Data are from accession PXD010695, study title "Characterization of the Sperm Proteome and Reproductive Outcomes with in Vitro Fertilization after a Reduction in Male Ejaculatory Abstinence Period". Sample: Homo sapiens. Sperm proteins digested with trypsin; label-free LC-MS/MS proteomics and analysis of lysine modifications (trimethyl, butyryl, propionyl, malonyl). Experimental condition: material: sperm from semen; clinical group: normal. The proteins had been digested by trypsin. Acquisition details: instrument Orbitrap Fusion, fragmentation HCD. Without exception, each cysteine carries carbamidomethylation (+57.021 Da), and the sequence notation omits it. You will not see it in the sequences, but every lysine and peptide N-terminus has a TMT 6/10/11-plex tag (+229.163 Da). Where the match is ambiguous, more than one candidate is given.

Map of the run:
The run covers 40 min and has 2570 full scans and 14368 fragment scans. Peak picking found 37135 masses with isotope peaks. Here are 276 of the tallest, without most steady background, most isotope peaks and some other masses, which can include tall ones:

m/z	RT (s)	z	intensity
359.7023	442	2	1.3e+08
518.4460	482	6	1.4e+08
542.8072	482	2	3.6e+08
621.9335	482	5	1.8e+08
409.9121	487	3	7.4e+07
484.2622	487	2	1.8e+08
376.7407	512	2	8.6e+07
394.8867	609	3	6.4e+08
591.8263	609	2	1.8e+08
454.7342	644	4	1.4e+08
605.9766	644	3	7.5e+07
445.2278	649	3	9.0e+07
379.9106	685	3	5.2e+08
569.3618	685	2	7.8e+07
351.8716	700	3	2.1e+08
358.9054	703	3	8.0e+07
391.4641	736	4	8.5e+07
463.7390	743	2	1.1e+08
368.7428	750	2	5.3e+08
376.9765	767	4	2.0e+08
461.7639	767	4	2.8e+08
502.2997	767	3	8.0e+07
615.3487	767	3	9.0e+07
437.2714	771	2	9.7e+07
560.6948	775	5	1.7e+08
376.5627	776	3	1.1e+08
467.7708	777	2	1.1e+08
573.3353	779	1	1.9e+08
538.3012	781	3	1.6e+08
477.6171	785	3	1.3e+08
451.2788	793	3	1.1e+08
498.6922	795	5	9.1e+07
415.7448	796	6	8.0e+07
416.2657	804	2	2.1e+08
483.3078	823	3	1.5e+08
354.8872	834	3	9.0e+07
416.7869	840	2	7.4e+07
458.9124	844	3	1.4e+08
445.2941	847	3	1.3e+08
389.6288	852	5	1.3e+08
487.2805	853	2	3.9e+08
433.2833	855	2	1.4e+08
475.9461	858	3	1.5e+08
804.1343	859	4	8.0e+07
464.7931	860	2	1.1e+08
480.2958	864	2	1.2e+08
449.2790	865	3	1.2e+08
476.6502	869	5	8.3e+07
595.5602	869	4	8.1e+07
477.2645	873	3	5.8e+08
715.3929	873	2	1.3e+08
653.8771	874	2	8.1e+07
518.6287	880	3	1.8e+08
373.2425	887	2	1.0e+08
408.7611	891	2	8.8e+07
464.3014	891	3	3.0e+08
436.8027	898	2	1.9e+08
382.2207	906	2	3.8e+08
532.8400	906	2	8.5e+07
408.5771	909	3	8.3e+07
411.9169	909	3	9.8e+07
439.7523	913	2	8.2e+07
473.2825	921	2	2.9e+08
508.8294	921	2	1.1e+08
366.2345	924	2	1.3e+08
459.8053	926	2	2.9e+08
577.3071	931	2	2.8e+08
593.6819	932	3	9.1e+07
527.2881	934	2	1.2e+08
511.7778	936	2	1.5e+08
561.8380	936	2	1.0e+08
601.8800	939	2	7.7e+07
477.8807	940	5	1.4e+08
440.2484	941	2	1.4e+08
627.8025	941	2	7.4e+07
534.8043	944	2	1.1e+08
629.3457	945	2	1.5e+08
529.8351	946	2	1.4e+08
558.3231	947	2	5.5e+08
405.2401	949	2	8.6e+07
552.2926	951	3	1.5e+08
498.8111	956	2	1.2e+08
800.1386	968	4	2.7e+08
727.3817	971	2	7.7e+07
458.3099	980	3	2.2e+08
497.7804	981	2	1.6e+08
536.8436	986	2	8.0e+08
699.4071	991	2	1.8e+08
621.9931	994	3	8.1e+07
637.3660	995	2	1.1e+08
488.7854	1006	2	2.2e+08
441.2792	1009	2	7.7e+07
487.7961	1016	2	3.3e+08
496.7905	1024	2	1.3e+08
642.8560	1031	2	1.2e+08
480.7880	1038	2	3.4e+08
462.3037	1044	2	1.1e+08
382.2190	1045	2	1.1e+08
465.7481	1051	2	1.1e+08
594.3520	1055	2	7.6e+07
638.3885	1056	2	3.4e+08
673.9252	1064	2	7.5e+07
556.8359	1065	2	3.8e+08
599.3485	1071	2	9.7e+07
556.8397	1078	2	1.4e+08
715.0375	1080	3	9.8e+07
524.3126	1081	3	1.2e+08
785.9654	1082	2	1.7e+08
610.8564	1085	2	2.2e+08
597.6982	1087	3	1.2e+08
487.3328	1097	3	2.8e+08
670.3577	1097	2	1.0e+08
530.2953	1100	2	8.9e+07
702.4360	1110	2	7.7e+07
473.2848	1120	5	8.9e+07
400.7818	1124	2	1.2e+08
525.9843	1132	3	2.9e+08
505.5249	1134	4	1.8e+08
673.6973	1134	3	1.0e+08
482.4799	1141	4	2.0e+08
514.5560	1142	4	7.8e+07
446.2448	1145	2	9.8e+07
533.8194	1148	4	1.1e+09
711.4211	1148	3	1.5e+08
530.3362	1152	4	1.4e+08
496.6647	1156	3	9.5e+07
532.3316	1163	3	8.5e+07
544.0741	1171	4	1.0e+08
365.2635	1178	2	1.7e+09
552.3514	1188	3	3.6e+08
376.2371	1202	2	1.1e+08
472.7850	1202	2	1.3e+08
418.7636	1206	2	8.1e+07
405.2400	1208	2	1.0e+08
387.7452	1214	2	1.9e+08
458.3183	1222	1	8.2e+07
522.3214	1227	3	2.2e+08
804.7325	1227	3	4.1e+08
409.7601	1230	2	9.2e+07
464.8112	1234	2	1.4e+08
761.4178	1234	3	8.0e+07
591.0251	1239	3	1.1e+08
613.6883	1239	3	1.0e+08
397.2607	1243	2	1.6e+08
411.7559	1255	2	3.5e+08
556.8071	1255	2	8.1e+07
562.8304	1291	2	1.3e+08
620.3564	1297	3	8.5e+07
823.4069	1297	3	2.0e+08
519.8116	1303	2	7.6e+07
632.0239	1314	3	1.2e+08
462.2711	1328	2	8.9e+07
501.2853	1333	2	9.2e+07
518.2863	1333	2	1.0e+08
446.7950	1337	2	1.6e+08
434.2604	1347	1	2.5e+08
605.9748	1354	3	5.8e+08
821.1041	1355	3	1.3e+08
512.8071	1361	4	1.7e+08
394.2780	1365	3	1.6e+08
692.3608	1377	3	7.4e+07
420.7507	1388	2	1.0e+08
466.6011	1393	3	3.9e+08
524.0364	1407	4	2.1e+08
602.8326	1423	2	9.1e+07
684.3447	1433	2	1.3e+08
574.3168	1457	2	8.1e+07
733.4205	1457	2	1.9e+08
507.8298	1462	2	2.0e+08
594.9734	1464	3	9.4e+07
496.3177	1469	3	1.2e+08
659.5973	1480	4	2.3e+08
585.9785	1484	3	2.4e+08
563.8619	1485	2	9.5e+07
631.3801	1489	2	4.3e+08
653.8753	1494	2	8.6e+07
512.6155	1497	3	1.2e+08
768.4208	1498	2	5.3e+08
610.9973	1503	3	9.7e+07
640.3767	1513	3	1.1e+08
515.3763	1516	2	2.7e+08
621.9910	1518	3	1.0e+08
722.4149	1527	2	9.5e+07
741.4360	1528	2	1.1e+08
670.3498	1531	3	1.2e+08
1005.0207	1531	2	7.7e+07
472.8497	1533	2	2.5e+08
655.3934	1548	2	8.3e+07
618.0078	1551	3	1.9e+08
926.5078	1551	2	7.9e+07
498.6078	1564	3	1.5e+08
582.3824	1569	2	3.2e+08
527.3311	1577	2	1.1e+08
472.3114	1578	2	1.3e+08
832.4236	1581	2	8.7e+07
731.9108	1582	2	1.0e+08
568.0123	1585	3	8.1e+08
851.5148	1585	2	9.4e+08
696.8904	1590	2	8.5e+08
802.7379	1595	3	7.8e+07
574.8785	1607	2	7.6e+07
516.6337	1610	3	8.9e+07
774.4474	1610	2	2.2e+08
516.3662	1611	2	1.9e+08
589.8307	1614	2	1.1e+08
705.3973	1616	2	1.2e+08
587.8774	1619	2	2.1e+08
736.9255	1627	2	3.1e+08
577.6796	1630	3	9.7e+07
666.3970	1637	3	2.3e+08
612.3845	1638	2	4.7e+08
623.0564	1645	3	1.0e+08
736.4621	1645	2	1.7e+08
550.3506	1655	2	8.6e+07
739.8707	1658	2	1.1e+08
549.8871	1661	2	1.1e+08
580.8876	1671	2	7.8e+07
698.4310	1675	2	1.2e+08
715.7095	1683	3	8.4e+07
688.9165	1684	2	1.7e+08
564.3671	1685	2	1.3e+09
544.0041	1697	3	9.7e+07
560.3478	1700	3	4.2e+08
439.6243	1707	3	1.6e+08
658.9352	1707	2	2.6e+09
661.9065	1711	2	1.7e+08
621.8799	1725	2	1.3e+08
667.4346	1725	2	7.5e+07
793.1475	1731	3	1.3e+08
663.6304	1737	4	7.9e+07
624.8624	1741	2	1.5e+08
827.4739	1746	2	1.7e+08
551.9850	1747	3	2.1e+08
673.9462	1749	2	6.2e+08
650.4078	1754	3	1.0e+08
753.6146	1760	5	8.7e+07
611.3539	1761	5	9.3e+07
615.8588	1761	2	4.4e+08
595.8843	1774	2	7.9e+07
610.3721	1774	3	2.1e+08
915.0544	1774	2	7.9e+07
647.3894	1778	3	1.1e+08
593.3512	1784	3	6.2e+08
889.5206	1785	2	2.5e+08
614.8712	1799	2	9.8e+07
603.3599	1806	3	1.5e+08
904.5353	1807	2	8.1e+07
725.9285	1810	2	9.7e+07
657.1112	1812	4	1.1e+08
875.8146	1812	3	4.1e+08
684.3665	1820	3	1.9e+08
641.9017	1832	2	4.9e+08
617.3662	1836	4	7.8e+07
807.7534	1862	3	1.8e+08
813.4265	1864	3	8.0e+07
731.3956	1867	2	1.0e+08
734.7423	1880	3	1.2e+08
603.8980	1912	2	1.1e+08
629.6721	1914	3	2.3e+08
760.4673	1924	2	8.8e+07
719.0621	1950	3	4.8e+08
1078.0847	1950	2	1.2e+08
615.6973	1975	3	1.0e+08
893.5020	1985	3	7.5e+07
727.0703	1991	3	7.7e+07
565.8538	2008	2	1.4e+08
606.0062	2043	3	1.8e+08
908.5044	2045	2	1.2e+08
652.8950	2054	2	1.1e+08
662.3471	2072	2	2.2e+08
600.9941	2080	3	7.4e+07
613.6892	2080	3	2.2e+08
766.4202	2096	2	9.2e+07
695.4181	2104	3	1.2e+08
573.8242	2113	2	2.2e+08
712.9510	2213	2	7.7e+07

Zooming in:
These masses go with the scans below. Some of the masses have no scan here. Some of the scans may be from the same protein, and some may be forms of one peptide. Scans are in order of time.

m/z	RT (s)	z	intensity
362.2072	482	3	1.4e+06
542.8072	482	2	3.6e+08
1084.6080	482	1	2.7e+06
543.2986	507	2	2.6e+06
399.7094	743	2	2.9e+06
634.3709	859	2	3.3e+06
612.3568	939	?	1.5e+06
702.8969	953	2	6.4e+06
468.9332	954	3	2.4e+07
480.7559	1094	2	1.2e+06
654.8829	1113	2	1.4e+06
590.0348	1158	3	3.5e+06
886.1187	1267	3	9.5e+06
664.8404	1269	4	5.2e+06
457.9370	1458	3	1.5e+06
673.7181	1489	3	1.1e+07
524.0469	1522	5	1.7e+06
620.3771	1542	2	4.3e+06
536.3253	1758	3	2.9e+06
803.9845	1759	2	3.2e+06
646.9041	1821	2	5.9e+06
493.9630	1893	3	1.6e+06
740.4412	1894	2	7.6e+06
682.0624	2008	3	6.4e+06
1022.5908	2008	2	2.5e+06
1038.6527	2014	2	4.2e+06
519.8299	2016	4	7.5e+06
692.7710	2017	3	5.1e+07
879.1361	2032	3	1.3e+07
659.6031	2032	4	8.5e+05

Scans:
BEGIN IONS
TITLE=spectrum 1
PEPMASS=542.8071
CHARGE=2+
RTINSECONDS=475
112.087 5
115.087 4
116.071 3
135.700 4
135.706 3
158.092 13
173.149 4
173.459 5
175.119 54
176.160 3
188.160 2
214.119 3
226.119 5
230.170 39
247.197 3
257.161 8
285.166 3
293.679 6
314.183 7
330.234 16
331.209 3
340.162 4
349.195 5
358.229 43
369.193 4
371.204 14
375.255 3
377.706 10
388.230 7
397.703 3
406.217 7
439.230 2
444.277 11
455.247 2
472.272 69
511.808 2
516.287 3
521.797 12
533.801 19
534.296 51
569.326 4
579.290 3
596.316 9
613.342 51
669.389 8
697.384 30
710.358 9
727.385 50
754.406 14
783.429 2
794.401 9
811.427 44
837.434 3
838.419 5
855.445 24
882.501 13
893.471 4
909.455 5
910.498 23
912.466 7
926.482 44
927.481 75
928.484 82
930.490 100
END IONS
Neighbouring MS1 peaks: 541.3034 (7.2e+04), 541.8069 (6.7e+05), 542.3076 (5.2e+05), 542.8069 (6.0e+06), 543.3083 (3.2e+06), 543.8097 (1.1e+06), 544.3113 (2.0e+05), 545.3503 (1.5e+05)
Ion assignments:
112.087,immonium R-17
158.092,y1-17
175.119,y1
214.119,internal GGV
226.119,internal PQ
230.170,cleaved tag
257.161,y2-17
314.183,y3-17
330.234,a1
331.209,y3
340.162,internal NPQ
358.229,b1
371.204,y4-17
388.230,y4
439.230,internal PQGGV
444.277,a2
455.247,b2-17
472.272,b2
516.287,y5
533.801,precursor-18^2
534.296,precursor-17^2
569.326,b3
596.316,y6-17
613.342,y6
669.389,a4
697.384,b4
710.358,y7-17
727.385,y7
754.406,b5
783.429,a6
794.401,b6-17
811.427,b6
882.501,a7
893.471,b7-17
910.498,b7
Peptide candidates:
1. QNPQGGVR - 99%

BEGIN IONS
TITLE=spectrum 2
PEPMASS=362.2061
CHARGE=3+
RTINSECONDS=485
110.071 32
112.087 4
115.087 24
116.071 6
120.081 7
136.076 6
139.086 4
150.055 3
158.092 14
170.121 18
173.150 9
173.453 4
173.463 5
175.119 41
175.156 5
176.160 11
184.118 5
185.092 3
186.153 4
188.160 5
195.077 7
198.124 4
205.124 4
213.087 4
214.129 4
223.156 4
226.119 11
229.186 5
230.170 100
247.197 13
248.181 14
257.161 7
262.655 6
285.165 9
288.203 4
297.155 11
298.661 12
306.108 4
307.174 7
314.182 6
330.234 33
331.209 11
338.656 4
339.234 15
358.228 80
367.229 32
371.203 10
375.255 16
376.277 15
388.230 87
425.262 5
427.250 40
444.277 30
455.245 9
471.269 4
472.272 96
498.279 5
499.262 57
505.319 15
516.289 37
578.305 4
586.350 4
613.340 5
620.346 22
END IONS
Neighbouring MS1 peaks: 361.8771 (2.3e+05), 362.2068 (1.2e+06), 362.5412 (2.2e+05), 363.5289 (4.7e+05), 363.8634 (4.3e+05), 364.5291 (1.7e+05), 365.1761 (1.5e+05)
Same neutral mass as scan 1, at another charge and at about the same time. Recurring here: that scan's b1, b2, y1, y3, y4, y5 and y6.
Ion assignments:
112.087,immonium R-17
158.092,y1-17
175.119,y1
198.124,internal PQ-28
226.119,internal PQ
230.170,cleaved tag
257.161,y2-17
298.661,y6-17^2
307.174,y6^2
314.182,y3-17
330.234,a1
331.209,y3
358.228,b1
371.203,y4-17
388.230,y4
444.277,a2
455.245,b2-17
472.272,b2
499.262,y5-17
516.289,y5
613.340,y6
Peptide candidates:
1. QNPQGGVR - 99%

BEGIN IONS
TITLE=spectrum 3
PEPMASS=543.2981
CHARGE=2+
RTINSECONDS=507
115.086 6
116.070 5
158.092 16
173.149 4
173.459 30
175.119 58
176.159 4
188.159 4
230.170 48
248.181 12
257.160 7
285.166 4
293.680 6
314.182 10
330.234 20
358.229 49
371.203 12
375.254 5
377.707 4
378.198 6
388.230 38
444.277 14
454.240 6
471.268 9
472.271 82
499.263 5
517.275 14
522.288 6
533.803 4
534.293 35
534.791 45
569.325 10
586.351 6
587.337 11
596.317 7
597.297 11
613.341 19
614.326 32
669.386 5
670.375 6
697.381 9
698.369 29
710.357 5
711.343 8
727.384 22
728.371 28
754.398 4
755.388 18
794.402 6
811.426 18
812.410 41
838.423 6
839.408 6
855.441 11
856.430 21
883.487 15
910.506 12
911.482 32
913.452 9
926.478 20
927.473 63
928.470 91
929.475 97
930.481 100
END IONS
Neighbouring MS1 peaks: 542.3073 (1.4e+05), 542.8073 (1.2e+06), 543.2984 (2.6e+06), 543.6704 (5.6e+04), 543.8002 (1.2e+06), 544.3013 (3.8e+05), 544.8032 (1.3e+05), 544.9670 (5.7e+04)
Compared with scan 1, this peptide measures about 0.98 Da heavier. The peaks in common include scan 1's b1, b2, b3, y1 and y4. Shifted by that mass: scan 1's b4 to 698.369, b5 to 755.388, b6 to 812.410, b7 to 911.482, y5 to 517.275.
Ion assignments:
158.092,y1-17
175.119,y1
230.170,cleaved tag
257.160,y2-17
314.182,y3-17
330.234,a1
358.229,b1
371.203,y4-17
388.230,y4
444.277,a2
472.271,b2
517.275,y5
534.293,precursor-18^2
534.791,precursor-17^2
569.325,b3
597.297,y6-17
614.326,y6
670.375,a4
698.369,b4
711.343,y7-17
728.371,y7
755.388,b5
794.402,b6-18
812.410,b6
883.487,a7
911.482,b7
Peptide candidates:
1. QNPQ(deam)GGVR - 99%

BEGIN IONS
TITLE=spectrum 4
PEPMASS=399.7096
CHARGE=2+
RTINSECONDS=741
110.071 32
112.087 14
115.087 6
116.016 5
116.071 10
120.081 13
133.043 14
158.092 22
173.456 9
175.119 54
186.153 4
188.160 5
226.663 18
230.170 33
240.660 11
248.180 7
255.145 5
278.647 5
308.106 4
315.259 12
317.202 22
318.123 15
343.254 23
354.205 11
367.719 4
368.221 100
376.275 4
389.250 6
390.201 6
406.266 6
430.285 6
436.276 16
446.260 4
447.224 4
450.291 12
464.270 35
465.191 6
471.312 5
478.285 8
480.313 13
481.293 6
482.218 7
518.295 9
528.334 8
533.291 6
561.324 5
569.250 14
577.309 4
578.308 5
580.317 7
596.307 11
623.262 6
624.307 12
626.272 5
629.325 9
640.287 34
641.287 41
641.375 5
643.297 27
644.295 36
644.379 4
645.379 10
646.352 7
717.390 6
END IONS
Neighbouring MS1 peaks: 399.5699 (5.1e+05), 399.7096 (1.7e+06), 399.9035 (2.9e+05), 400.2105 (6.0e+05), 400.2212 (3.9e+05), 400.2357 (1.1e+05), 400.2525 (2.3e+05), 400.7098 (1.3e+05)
Ion assignments: -
Peptide candidates: unknown

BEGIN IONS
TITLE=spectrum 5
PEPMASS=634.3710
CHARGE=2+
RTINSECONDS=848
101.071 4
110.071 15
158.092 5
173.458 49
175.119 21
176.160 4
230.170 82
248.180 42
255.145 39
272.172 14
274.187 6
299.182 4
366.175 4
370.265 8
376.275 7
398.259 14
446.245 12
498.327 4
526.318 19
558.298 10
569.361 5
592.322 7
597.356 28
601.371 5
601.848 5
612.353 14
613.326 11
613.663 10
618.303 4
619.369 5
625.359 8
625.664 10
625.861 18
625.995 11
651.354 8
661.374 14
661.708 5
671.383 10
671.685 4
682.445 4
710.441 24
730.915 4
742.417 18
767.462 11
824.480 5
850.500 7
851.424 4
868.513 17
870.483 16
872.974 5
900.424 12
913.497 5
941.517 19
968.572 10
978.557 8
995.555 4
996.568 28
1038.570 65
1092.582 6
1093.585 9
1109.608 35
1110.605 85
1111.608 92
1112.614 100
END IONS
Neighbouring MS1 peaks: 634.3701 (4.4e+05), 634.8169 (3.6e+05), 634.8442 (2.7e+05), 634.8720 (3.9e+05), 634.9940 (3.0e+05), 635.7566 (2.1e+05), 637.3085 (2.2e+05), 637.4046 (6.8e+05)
Ion assignments:
101.071,immonium Q
158.092,y1-17
175.119,y1
230.170,cleaved tag
255.145,y2-17
272.172,y2
370.265,a2
398.259,b2
498.327,a3
526.318,b3
558.298,y5
569.361,a4
597.356,b4
625.359,precursor-18^2
625.861,precursor-17^2
671.383,y6
682.445,a5
710.441,b5
742.417,y7
767.462,b6
850.500,b7-18
868.513,b7
870.483,y8
941.517,y9
968.572,a8
978.557,b8-18
996.568,b8
Peptide candidates:
1. PAQAIGTQPR - 99%

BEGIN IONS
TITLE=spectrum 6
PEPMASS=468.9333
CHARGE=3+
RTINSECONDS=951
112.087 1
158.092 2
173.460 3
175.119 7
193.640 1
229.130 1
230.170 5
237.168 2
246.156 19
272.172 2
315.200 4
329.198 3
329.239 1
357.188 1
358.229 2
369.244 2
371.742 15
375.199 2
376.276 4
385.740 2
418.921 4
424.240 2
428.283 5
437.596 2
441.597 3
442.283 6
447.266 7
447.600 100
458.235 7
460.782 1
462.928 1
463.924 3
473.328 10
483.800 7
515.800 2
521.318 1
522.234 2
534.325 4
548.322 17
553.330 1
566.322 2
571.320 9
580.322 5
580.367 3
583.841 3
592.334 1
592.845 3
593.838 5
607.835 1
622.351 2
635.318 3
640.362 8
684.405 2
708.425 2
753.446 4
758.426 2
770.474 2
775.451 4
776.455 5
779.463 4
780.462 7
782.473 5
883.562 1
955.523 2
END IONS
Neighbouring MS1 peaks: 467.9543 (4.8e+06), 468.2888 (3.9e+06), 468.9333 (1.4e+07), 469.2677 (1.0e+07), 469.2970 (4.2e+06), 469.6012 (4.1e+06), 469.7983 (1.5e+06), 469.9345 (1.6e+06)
Ion assignments:
112.087,immonium R-17
158.092,y1-17
175.119,y1
193.640,b1^2
229.130,y2-17
230.170,cleaved tag
246.156,y2
329.198,b4^2
357.188,y3-18
375.199,y3
385.740,b5^2
442.283,b6^2
447.600,precursor-64^3
458.235,y4-64
462.928,precursor-18^3
515.800,b7^2
522.234,y4
553.330,b3-17
571.320,b8-18^2
580.322,b8^2
635.318,y5
640.362,b4-17
684.405,y6-64
753.446,b5-17
770.474,b5
883.562,b6
955.523,y9-64
Peptide candidates:
1. RPSSILM(ox)EAR - 99%

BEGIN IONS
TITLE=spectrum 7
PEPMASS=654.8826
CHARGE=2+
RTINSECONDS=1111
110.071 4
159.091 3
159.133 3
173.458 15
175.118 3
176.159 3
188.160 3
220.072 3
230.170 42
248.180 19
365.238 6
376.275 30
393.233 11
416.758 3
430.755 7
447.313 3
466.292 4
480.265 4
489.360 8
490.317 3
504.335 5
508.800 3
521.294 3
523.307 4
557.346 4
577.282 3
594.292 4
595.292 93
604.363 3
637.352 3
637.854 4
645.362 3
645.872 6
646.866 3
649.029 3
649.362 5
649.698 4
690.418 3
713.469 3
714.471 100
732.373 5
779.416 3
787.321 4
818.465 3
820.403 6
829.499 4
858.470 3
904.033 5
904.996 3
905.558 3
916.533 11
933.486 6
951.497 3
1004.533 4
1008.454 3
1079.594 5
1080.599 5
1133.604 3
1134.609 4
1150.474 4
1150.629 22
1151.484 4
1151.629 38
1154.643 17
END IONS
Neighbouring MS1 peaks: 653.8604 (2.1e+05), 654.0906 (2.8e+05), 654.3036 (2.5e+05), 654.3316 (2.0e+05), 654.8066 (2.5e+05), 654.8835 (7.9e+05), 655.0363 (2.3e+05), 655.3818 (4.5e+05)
Ion assignments:
230.170,cleaved tag
365.238,a1
376.275,y1
393.233,b1
480.265,b2
489.360,y2
577.282,b3-18
595.292,b3
645.872,precursor-18^2
714.471,y4
820.403,b5
829.499,y5
916.533,y6
933.486,b6
Peptide candidates:
1. YSDPQIK - 98%

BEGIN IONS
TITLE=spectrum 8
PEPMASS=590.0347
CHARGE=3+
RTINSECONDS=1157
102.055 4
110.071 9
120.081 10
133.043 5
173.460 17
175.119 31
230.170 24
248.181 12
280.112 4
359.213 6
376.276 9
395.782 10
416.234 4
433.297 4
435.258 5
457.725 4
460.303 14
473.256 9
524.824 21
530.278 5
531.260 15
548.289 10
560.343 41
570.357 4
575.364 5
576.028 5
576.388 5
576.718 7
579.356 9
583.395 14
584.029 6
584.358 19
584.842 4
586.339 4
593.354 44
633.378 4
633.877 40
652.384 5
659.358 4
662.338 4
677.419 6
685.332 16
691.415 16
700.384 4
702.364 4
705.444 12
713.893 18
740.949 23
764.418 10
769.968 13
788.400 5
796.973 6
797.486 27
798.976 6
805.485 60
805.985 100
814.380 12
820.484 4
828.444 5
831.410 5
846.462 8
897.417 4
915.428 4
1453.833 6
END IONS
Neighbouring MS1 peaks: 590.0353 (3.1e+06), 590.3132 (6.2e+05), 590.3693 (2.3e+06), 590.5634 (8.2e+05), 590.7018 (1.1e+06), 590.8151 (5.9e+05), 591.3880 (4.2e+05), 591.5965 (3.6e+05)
Ion assignments:
102.055,immonium E
175.119,y1
230.170,cleaved tag
359.213,b1
473.256,b2
583.395,y5
584.029,precursor-18^3
584.358,precursor-17^3
584.842,b6-17^2
586.339,b3
593.354,b6^2
691.415,b8^2
700.384,b4
705.444,y10^2
740.949,b9^2
797.486,b10^2
828.444,b5
Peptide candidates:
1. ENINQKPVVLR - 99%

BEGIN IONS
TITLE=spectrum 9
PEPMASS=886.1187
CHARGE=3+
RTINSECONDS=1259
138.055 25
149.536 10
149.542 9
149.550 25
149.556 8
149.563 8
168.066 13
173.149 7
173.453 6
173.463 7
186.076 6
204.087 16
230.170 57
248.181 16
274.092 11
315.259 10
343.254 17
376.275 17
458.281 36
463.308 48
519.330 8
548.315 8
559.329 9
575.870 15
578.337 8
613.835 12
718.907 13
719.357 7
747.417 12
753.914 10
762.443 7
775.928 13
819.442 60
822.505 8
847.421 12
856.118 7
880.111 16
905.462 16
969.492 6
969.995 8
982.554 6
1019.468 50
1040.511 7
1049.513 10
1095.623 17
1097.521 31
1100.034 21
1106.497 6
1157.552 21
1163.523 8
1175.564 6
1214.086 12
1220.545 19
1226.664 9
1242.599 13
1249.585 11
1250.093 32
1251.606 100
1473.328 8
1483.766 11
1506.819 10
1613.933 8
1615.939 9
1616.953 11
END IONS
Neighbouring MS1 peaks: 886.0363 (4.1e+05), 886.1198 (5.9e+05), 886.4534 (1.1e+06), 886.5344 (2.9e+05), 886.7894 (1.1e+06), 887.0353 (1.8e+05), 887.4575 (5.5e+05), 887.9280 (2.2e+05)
Ion assignments:
230.170,cleaved tag
315.259,a1
343.254,b1
376.275,y1
458.281,b2
463.308,y2
548.315,y5^2
559.329,b3
578.337,y3
613.835,y6^2
718.907,y8^2
719.357,b4
747.417,y9^2
775.928,y10^2
819.442,y11^2
847.421,b5
880.111,precursor-18^3
905.462,y13^2
969.492,y14^2
969.995,y14^2 M+1
1019.468,b7
1040.511,y15-18^2
1049.513,y15^2
1095.623,y5
1097.521,b16^2
1100.034,y16^2
1106.497,b8
1157.552,y17^2
1163.523,b9
1220.545,b10
1226.664,y6
Peptide candidates:
1. IDTCQGDSGGPLMCKDSK - 99%

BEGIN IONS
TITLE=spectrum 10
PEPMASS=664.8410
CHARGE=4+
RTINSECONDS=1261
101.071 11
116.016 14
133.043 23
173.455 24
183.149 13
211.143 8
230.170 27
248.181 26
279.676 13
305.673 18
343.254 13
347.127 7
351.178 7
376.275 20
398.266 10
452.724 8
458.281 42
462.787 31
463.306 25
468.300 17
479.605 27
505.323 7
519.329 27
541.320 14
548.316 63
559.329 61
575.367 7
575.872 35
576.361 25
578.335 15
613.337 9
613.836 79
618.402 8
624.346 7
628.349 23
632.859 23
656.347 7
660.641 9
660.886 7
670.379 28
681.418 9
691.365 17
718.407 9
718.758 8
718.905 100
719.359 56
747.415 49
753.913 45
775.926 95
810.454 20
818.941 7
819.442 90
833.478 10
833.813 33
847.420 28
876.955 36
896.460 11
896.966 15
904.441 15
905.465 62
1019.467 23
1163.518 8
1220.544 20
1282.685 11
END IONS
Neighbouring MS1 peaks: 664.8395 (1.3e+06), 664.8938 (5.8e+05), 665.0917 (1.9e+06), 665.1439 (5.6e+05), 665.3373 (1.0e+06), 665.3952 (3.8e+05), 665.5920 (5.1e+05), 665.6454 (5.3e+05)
Same neutral mass as scan 9, at another charge and at about the same time. The peaks in common include scan 9's y3, y5^2, y6^2, y8^2, y9^2, y10^2, y11^2 and y13^2.
Ion assignments:
101.071,immonium Q
133.043,immonium C(cam)
183.149,internal PL-28
211.143,internal PL
230.170,cleaved tag
343.254,b1
376.275,y1
458.281,b2
463.306,y2
468.300,y4^2
479.605,y8^3
541.320,b3-18
548.316,y5^2
559.329,b3
578.335,y3
613.836,y6^2
670.379,y7^2
691.365,a4
718.905,y8^2
719.359,b4
747.415,y9^2
775.926,y10^2
819.442,y11^2
847.420,b5
876.955,y12^2
896.460,y13-18^2
896.966,y13-18^2 M+1
904.441,b6
905.465,y13^2
1019.467,b7
1163.518,b9
1220.544,b10
Peptide candidates:
1. IDTCQGDSGGPLMCKDSK - 99%

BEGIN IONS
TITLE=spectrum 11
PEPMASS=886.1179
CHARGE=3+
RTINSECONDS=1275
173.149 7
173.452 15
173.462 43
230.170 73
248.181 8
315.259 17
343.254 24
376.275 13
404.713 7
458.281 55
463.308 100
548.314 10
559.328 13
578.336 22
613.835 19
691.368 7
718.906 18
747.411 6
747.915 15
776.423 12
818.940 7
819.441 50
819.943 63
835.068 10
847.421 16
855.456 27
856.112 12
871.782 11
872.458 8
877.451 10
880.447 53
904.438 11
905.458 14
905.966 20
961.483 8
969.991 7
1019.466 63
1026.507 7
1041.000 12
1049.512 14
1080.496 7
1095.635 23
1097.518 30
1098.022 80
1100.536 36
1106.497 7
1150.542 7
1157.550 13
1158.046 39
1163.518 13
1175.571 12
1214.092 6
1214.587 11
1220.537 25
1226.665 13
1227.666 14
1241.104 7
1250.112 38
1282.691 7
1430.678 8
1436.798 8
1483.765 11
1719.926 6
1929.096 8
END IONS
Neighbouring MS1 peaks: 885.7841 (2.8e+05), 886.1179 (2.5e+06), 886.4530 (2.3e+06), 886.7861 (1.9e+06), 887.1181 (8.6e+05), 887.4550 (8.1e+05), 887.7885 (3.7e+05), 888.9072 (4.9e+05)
The same precursor as scan 9 and at about the same time. Recurring here: that scan's y6, y6^2, y8^2, y9^2, y11^2, y13^2, y15^2 and y17^2.
Ion assignments:
230.170,cleaved tag
315.259,a1
343.254,b1
376.275,y1
458.281,b2
463.308,y2
548.314,y5^2
559.328,b3
578.336,y3
613.835,y6^2
718.906,y8^2
747.411,y9^2
819.441,y11^2
819.943,y11^2 M+1
847.421,b5
880.447,precursor-17^3
904.438,b6
905.458,y13^2
905.966,y13^2 M+1
1019.466,b7
1041.000,y15-17^2
1049.512,y15^2
1097.518,b16^2
1106.497,b8
1157.550,y17^2
1163.518,b9
1220.537,b10
1226.665,y6
1227.666,y6 M+1
1430.678,b12
1436.798,y8
Peptide candidates:
1. IDTCQGDSGGPLMCKDSK - 99%

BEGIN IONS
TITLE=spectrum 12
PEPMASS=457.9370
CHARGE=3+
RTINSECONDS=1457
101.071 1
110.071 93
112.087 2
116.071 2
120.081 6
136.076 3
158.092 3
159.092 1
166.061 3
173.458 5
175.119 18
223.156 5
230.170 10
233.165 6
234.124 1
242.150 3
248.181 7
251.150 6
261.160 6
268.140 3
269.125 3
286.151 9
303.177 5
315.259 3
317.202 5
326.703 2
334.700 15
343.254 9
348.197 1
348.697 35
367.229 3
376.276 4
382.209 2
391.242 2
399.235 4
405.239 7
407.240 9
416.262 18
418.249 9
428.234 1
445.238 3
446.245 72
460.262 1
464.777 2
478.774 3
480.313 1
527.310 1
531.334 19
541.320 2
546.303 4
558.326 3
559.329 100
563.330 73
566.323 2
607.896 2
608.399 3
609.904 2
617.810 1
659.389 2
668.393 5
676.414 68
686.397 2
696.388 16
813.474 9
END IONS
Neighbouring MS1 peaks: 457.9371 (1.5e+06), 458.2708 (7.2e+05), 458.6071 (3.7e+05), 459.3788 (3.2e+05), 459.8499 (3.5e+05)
Ion assignments:
101.071,immonium Q
110.071,immonium H
112.087,immonium R-17
120.081,immonium F
158.092,y1-17
175.119,y1
223.156,internal IH-28
230.170,cleaved tag
233.165,internal LF-28
242.150,internal LQ
251.150,internal IH
261.160,internal LF
286.151,y2-17
303.177,y2
317.202,b1
348.697,b4^2
399.235,y3-17
405.239,b5^2
407.240,y6^2
416.262,y3
418.249,a2
428.234,b2-18
446.245,b2
478.774,b6^2
531.334,a3
541.320,b3-18
546.303,y4-17
559.329,b3
563.330,y4
659.389,y5-17
668.393,a4
676.414,y5
686.397,precursor^2
696.388,b4
813.474,y6
Peptide candidates:
1. SEIHLFLQR - 99%

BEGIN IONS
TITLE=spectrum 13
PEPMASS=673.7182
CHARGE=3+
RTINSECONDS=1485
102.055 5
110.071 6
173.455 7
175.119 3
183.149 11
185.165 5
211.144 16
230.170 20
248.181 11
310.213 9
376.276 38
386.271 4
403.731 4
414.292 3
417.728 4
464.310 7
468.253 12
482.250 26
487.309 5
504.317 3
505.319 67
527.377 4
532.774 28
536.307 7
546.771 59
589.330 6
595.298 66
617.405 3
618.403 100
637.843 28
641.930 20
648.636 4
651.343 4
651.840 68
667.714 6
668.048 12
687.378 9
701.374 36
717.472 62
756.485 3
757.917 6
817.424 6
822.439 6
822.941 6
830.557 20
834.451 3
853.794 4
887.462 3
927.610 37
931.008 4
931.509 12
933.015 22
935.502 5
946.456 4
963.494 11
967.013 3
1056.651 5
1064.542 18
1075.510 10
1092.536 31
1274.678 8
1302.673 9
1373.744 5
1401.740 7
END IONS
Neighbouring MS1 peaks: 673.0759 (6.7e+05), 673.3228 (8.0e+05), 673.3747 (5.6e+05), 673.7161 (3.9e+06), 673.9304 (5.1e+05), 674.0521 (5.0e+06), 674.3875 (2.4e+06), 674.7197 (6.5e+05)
Ion assignments:
102.055,immonium E
183.149,internal PL-28
211.144,internal PL
230.170,cleaved tag
310.213,internal PLV
376.276,y1
386.271,b1
417.728,b5^2
464.310,y6^2
482.250,b6^2
487.309,y2-18
505.319,y2
546.771,b7^2
589.330,b3-17
595.298,b8^2
618.403,y3
651.840,b9^2
667.714,precursor-18^3
668.048,precursor-17^3
701.374,b10^2
717.472,y4
757.917,b11^2
822.439,b12^2
822.941,b12^2 M+1
830.557,y5
834.451,b5
927.610,y6
935.502,a6
963.494,b6
1056.651,y7
1064.542,a7
1075.510,b7-17
1092.536,b7
1274.678,a9
1302.673,b9
1373.744,a10
1401.740,b10
Peptide candidates:
1. RYGPMEEPLVIEK - 99%

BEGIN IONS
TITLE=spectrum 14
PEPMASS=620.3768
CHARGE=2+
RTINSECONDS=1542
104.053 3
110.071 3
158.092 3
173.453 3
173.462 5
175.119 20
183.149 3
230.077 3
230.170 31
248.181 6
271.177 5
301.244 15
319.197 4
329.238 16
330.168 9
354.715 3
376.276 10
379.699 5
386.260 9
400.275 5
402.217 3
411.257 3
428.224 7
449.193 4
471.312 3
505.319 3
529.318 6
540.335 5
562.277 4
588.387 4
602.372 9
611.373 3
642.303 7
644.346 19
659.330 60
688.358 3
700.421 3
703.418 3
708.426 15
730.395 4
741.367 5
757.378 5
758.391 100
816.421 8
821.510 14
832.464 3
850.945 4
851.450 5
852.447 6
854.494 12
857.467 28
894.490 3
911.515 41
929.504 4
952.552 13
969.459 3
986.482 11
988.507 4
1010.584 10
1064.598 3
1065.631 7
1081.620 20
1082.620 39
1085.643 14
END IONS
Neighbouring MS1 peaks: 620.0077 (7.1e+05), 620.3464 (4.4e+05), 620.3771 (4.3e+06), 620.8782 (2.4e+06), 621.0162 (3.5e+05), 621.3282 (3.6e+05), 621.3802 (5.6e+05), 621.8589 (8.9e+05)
Ion assignments:
104.053,immonium M
158.092,y1-17
175.119,y1
230.170,cleaved tag
271.177,y2-17
301.244,a1
329.238,b1
386.260,b2
402.217,y3-17
540.335,b4
611.373,precursor-18^2
700.421,y6
708.426,b6
821.510,b7
854.494,y8
894.490,y9-17
911.515,y9
952.552,b8
1065.631,b9
Peptide candidates:
1. VGPGPALMLR - 99%

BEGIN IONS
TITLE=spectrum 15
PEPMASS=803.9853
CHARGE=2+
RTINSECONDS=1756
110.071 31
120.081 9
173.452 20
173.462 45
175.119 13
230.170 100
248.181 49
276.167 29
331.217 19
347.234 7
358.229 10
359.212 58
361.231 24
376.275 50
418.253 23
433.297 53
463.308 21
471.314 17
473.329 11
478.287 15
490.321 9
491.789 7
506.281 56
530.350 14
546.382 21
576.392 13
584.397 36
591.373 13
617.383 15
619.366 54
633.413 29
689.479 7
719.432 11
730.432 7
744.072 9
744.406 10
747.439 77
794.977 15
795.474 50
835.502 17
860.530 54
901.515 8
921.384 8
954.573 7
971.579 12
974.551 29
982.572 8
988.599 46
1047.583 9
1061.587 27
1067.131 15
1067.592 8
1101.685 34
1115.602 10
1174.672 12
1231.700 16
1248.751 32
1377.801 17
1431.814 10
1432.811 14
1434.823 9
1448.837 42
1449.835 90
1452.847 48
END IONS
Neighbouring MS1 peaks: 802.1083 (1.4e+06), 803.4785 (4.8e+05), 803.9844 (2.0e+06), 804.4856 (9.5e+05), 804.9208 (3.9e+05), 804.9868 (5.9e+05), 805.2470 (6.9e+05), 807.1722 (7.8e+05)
Ion assignments:
120.081,immonium F
230.170,cleaved tag
331.217,a1
359.212,b1
376.275,y1
433.297,y2
478.287,a2
506.281,b2
546.382,y3
591.373,a3
619.366,b3
633.413,y4
730.432,y5-17
794.977,precursor-18^2
795.474,precursor-17^2
971.579,y7-17
974.551,b6
988.599,y7
1061.587,b7
1101.685,y8
1174.672,b8
1231.700,b9
1248.751,y9
Peptide candidates:
1. EFLQINSLGK - 99%

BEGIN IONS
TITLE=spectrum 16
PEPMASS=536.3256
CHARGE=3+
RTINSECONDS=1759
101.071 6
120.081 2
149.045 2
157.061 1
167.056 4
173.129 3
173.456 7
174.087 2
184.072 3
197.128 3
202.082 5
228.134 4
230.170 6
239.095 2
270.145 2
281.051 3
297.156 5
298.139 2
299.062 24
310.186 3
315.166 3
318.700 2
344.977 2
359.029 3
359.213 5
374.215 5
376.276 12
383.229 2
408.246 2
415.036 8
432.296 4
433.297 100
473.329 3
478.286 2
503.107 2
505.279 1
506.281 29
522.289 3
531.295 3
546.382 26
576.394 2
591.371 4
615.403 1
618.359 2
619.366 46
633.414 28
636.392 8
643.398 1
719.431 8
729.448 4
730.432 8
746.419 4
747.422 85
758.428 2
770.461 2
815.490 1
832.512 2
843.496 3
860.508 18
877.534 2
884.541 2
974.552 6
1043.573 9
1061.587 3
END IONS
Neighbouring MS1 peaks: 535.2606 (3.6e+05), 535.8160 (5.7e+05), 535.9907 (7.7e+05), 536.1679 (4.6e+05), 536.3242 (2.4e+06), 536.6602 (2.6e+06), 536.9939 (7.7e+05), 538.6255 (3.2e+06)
Same neutral mass as scan 15, in a different charge state and at about the same time. The peaks in common include scan 15's b2, b3, b6, b7, y1, y2, y3 and y4.
Ion assignments:
101.071,immonium Q
120.081,immonium F
174.087,internal NS-28
184.072,internal NS-18
202.082,internal NS
228.134,internal IN
230.170,cleaved tag
297.156,internal INS-18
315.166,internal INS
359.213,b1
376.276,y1
433.297,y2
478.286,a2
506.281,b2
546.382,y3
591.371,a3
615.403,y4-18
619.366,b3
633.414,y4
719.431,a4
729.448,y5-18
730.432,y5-17
747.422,b4
832.512,a5
860.508,b5
974.552,b6
1043.573,b7-18
1061.587,b7
Peptide candidates:
1. EFLQINSLGK - 99%

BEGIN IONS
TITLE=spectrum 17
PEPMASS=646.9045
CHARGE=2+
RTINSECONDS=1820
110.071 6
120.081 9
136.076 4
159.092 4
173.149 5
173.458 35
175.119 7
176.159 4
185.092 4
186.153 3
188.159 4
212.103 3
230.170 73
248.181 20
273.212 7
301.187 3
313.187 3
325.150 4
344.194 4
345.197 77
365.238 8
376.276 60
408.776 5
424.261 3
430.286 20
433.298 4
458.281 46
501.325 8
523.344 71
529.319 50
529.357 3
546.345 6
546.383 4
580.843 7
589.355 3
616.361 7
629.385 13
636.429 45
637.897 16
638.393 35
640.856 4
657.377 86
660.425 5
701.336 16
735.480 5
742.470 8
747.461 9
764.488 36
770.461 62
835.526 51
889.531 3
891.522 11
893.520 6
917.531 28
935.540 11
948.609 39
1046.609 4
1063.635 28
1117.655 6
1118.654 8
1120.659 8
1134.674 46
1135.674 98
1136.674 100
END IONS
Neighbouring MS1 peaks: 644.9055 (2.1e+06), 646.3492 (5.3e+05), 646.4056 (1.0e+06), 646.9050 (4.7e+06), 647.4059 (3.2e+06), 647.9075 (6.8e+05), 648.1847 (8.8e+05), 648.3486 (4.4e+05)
Ion assignments:
120.081,immonium F
230.170,cleaved tag
313.187,internal LAQ
345.197,b1
376.276,y1
430.286,a2
458.281,b2
501.325,a3
523.344,y2
529.319,b3
629.385,a4
636.429,y3
637.897,precursor-18^2
638.393,precursor-17^2
657.377,b4
742.470,a5
747.461,y4-17
764.488,y4
770.461,b5
835.526,y5
889.531,a6
917.531,b6
948.609,y6
Peptide candidates:
1. DLAQIFK - 99%

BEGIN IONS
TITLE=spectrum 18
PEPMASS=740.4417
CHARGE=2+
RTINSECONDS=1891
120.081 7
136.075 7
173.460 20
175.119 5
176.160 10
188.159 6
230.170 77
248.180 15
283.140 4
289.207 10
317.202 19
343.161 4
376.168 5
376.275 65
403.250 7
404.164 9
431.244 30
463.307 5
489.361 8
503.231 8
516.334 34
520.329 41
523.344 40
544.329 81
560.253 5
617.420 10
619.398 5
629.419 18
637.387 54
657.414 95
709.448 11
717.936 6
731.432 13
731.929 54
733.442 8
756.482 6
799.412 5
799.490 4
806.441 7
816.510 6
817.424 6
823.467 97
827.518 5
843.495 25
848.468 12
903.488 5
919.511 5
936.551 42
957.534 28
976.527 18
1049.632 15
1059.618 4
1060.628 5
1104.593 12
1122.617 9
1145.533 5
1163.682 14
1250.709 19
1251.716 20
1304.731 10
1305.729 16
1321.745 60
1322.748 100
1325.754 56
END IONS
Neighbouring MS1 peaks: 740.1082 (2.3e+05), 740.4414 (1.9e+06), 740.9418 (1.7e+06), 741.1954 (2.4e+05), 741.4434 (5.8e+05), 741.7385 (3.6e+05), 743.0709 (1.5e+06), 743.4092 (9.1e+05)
Ion assignments:
120.081,immonium F
230.170,cleaved tag
289.207,a1
317.202,b1
376.275,y1
403.250,a2
431.244,b2
516.334,a3
523.344,y2
544.329,b3
629.419,a4
637.387,y3
657.414,b4
731.432,precursor-18^2
731.929,precursor-17^2
806.441,y4-17
823.467,y4
843.495,b5
936.551,y5
957.534,b6
1049.632,y6
1104.593,b7
1163.682,y7
Peptide candidates:
1. SNLIWNFK - 99%

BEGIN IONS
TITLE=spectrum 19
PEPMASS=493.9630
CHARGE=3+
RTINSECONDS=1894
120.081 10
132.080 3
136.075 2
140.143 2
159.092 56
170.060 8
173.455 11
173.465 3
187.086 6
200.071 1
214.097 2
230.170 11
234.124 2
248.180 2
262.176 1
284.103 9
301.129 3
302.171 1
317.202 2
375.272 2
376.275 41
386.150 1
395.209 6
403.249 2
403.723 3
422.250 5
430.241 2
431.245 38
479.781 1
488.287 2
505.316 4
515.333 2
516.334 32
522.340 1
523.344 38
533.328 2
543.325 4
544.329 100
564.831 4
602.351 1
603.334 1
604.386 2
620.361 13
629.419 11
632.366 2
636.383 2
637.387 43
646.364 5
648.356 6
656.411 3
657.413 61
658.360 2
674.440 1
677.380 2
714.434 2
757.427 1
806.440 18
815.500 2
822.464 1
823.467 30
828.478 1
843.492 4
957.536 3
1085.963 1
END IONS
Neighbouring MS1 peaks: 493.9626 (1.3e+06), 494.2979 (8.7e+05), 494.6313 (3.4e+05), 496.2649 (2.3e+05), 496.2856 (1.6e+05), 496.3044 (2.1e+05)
The same neutral mass as scan 18, in a different charge state and at about the same time. Recurring here: that scan's b3, b4, b5, b6, y1, y2, y3 and y4.
Ion assignments:
120.081,immonium F
159.092,immonium W
230.170,cleaved tag
262.176,y2^2
301.129,internal WN
317.202,b1
376.275,y1
403.249,a2
403.723,y4-17^2
431.245,b2
488.287,precursor-17^3
516.334,a3
523.344,y2
544.329,b3
620.361,y3-17
629.419,a4
637.387,y3
657.413,b4
806.440,y4-17
815.500,a5
823.467,y4
843.492,b5
957.536,b6
Peptide candidates:
1. SNLIWNFK - 99%

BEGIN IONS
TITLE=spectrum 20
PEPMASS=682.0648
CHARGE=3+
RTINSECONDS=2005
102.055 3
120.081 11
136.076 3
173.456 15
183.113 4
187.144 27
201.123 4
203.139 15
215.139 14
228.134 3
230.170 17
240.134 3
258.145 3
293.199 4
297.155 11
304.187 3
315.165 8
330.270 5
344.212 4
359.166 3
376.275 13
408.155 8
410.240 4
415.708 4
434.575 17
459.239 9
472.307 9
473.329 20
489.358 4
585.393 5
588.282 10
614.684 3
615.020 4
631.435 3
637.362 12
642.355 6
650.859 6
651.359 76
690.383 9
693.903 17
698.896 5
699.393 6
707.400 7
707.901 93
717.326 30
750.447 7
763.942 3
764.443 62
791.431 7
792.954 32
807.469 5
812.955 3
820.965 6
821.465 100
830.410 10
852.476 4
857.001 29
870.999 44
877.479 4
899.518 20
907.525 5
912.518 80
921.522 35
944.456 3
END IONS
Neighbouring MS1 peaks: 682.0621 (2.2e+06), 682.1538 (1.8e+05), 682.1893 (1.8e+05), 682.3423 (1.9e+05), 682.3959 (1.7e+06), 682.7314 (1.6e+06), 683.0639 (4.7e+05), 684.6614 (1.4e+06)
Ion assignments:
102.055,immonium E
183.113,internal VT-18
187.144,internal TI-28
201.123,internal VT
203.139,y2
215.139,internal TI
228.134,internal LN
230.170,cleaved tag
240.134,internal GVT-18
258.145,internal GVT
304.187,y3
315.165,internal GGVT
344.212,b1
459.239,b2
472.307,internal NK
585.393,internal LNK
588.282,b3
642.355,b7-18^2
651.359,b7^2
698.896,b8-18^2
699.393,b8-17^2
707.901,b8^2
717.326,b4
764.443,b9^2
792.954,b10^2
812.955,b11-17^2
821.465,b11^2
830.410,b5
870.999,b12^2
912.518,b13-18^2
921.522,b13^2
944.456,b6
Peptide candidates:
1. NDEELNKLLGGVTIA - 99%

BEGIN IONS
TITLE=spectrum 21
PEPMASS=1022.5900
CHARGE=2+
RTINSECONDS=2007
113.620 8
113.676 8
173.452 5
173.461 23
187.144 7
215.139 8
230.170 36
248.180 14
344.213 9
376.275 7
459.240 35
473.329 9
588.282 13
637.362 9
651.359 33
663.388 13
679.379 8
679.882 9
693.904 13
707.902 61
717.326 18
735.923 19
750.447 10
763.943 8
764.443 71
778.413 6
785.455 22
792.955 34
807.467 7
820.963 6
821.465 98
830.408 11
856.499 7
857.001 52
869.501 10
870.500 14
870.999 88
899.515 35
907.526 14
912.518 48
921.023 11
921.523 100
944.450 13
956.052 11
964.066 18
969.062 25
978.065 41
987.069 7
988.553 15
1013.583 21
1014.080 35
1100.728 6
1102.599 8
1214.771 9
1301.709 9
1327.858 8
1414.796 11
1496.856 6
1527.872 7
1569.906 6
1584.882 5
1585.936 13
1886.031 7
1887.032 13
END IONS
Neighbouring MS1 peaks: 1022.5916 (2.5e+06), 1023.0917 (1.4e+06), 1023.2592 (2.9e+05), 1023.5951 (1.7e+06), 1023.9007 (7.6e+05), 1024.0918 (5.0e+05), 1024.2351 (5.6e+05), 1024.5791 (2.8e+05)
The same neutral mass as scan 20, at another charge and at about the same time. The peaks in common include that scan's b6, b7^2, b8^2, b9^2, b10^2, b11^2, b12^2 and b13^2.
Ion assignments:
187.144,internal TI-28
215.139,internal TI
230.170,cleaved tag
344.213,b1
459.240,b2
588.282,b3
651.359,b7^2
707.902,b8^2
717.326,b4
764.443,b9^2
792.955,b10^2
821.465,b11^2
830.408,b5
870.999,b12^2
912.518,b13-18^2
921.523,b13^2
944.450,b6
969.062,b14-18^2
978.065,b14^2
1013.583,precursor-18^2
1014.080,precursor-17^2
1100.728,y9
1214.771,y10
1301.709,b7
1327.858,y11
1414.796,b8
1527.872,b9
1585.936,y13
Peptide candidates:
1. NDEELNKLLGGVTIA - 99%

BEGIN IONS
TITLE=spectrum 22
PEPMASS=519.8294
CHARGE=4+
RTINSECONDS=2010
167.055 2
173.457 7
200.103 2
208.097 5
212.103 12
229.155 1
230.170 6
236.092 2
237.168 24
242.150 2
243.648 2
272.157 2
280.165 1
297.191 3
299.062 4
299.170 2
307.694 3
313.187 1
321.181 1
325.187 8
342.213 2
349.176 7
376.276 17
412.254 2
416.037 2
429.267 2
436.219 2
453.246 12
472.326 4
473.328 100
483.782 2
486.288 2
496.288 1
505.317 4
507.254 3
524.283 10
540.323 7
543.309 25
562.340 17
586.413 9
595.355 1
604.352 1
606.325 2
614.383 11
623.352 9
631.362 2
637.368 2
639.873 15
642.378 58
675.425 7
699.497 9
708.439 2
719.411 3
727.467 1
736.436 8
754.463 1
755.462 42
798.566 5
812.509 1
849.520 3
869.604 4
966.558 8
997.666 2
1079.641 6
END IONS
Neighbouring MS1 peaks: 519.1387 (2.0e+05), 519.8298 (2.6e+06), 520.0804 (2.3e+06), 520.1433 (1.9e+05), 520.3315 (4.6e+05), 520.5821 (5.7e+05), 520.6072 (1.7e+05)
Ion assignments:
200.103,internal QA
212.103,internal PN
230.170,cleaved tag
237.168,y2^2
242.150,internal IQ
299.170,internal QAV
313.187,internal IQA
325.187,internal LPN
376.276,y1
412.254,internal IQAV
429.267,b2
453.246,internal PNIQ
473.328,y2
486.288,b3
524.283,internal PNIQA
543.309,b4
586.413,y3
614.383,a5
623.352,internal PNIQAV
642.378,b5
699.497,y4
727.467,a6
755.462,b6
798.566,y5
869.604,y6
966.558,b8
997.666,y7
1079.641,b9
Peptide candidates:
1. AQGGVLPNIQAVLLPK - 99%

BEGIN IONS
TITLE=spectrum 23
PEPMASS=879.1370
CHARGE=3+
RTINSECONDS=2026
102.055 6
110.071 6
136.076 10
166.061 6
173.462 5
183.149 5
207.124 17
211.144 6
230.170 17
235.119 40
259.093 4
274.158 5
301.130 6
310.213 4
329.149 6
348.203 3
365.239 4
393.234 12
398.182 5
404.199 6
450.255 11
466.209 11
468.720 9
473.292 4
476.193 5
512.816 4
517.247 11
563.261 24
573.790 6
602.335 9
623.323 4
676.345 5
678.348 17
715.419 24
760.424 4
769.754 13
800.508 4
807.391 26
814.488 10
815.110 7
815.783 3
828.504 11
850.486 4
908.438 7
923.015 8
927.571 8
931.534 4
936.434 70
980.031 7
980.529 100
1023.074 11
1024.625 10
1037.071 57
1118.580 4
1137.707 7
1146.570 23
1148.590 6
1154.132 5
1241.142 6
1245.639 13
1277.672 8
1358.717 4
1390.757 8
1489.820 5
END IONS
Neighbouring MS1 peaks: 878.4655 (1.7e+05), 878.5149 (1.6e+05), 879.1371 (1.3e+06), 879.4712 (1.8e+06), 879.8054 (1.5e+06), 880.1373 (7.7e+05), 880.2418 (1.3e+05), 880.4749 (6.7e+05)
Ion assignments:
102.055,immonium E
110.071,immonium H
136.076,immonium Y
183.149,internal PL-28
207.124,internal PH-28
211.144,internal PL
230.170,cleaved tag
235.119,internal PH
259.093,internal EE
301.130,internal HY
310.213,internal PLV
329.149,y2
348.203,internal LPH
365.239,a1
393.234,b1
398.182,internal PHY
450.255,b2
466.209,y3
473.292,internal KD
563.261,y4
602.335,internal EKD
676.345,y5
678.348,b4
715.419,internal IEKD
807.391,b5
850.486,y12^2
908.438,a6
923.015,b12^2
936.434,b6
980.529,b13^2
1037.071,b14^2
1118.580,a8
1146.570,b8
1154.132,b16^2
1245.639,b9
1277.672,y8
1358.717,b10
1390.757,y9
1489.820,y10
Peptide candidates:
1. YGPMEEPLVIEKDLPHYF - 99%

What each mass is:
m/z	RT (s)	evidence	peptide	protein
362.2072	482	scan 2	QNPQGGVR	ACR
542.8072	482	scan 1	QNPQGGVR	ACR
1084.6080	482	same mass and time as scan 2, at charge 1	QNPQGGVR	ACR
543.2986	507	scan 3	QNPQ(deam)GGVR	ACR
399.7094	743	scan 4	unknown	-
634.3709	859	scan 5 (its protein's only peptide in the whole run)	PAQAIGTQPR	SPACA9 (rests on one peptide)
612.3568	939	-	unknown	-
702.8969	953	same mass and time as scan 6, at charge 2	RPSSILM(ox)EAR	ACR
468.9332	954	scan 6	RPSSILM(ox)EAR	ACR
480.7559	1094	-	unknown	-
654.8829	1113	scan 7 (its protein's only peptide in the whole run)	YSDPQIK	DOCK7 (rests on one peptide)
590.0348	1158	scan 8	ENINQKPVVLR	DNAJC13
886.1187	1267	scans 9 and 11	IDTCQGDSGGPLMCKDSK	ACR
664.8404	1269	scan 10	IDTCQGDSGGPLMCKDSK	ACR
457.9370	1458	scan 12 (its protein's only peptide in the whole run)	SEIHLFLQR	SKIC2 (rests on one peptide)
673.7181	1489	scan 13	RYGPMEEPLVIEK	GPX4
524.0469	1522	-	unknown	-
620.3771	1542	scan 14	VGPGPALMLR	PFAS
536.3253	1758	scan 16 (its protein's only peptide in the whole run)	EFLQINSLGK	GSTT2B (or a close relative) (rests on one peptide)
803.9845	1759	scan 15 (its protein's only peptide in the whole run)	EFLQINSLGK	GSTT2B (or a close relative) (rests on one peptide)
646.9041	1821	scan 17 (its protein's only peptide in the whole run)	DLAQIFK	CFAP69 (rests on one peptide)
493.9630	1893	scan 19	SNLIWNFK	DNAJC13
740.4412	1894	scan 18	SNLIWNFK	DNAJC13
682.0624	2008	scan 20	NDEELNKLLGGVTIA	H2AC1 (or a close relative)
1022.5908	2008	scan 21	NDEELNKLLGGVTIA	H2AC1 (or a close relative)
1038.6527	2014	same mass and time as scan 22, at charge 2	AQGGVLPNIQAVLLPK	H2AC1 (or a close relative)
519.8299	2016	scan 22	AQGGVLPNIQAVLLPK	H2AC1 (or a close relative)
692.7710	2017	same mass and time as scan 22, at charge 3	AQGGVLPNIQAVLLPK	H2AC1 (or a close relative)
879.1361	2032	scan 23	YGPMEEPLVIEKDLPHYF	GPX4
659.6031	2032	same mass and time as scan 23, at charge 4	YGPMEEPLVIEKDLPHYF	GPX4

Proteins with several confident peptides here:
- Scans 1, 2, 3, 6, 9, 10 and 11: 3 peptides of Acrosin (ACR, P10323). These scans cover residues 35-42, 191-200 and 233-250 of its 421 residues.
- Scans 8, 18 and 19: 2 peptides of DnaJ homolog subfamily C member 13 (DNAJC13, O75165). These scans cover residues 736-746 and 772-779 of its 2243 residues.
- Scans 13 and 23: 2 peptides of Phospholipid hydroperoxide glutathione peroxidase GPX4 (GPX4, P36969). These scans cover residues 179-197 of its 197 residues.
- Scans 20, 21 and 22: 2 peptides of Histone H2A type 1-A (H2AC1, Q96QV6). These scans cover residues 90-119 of its 131 residues. Each could also come from a close relative.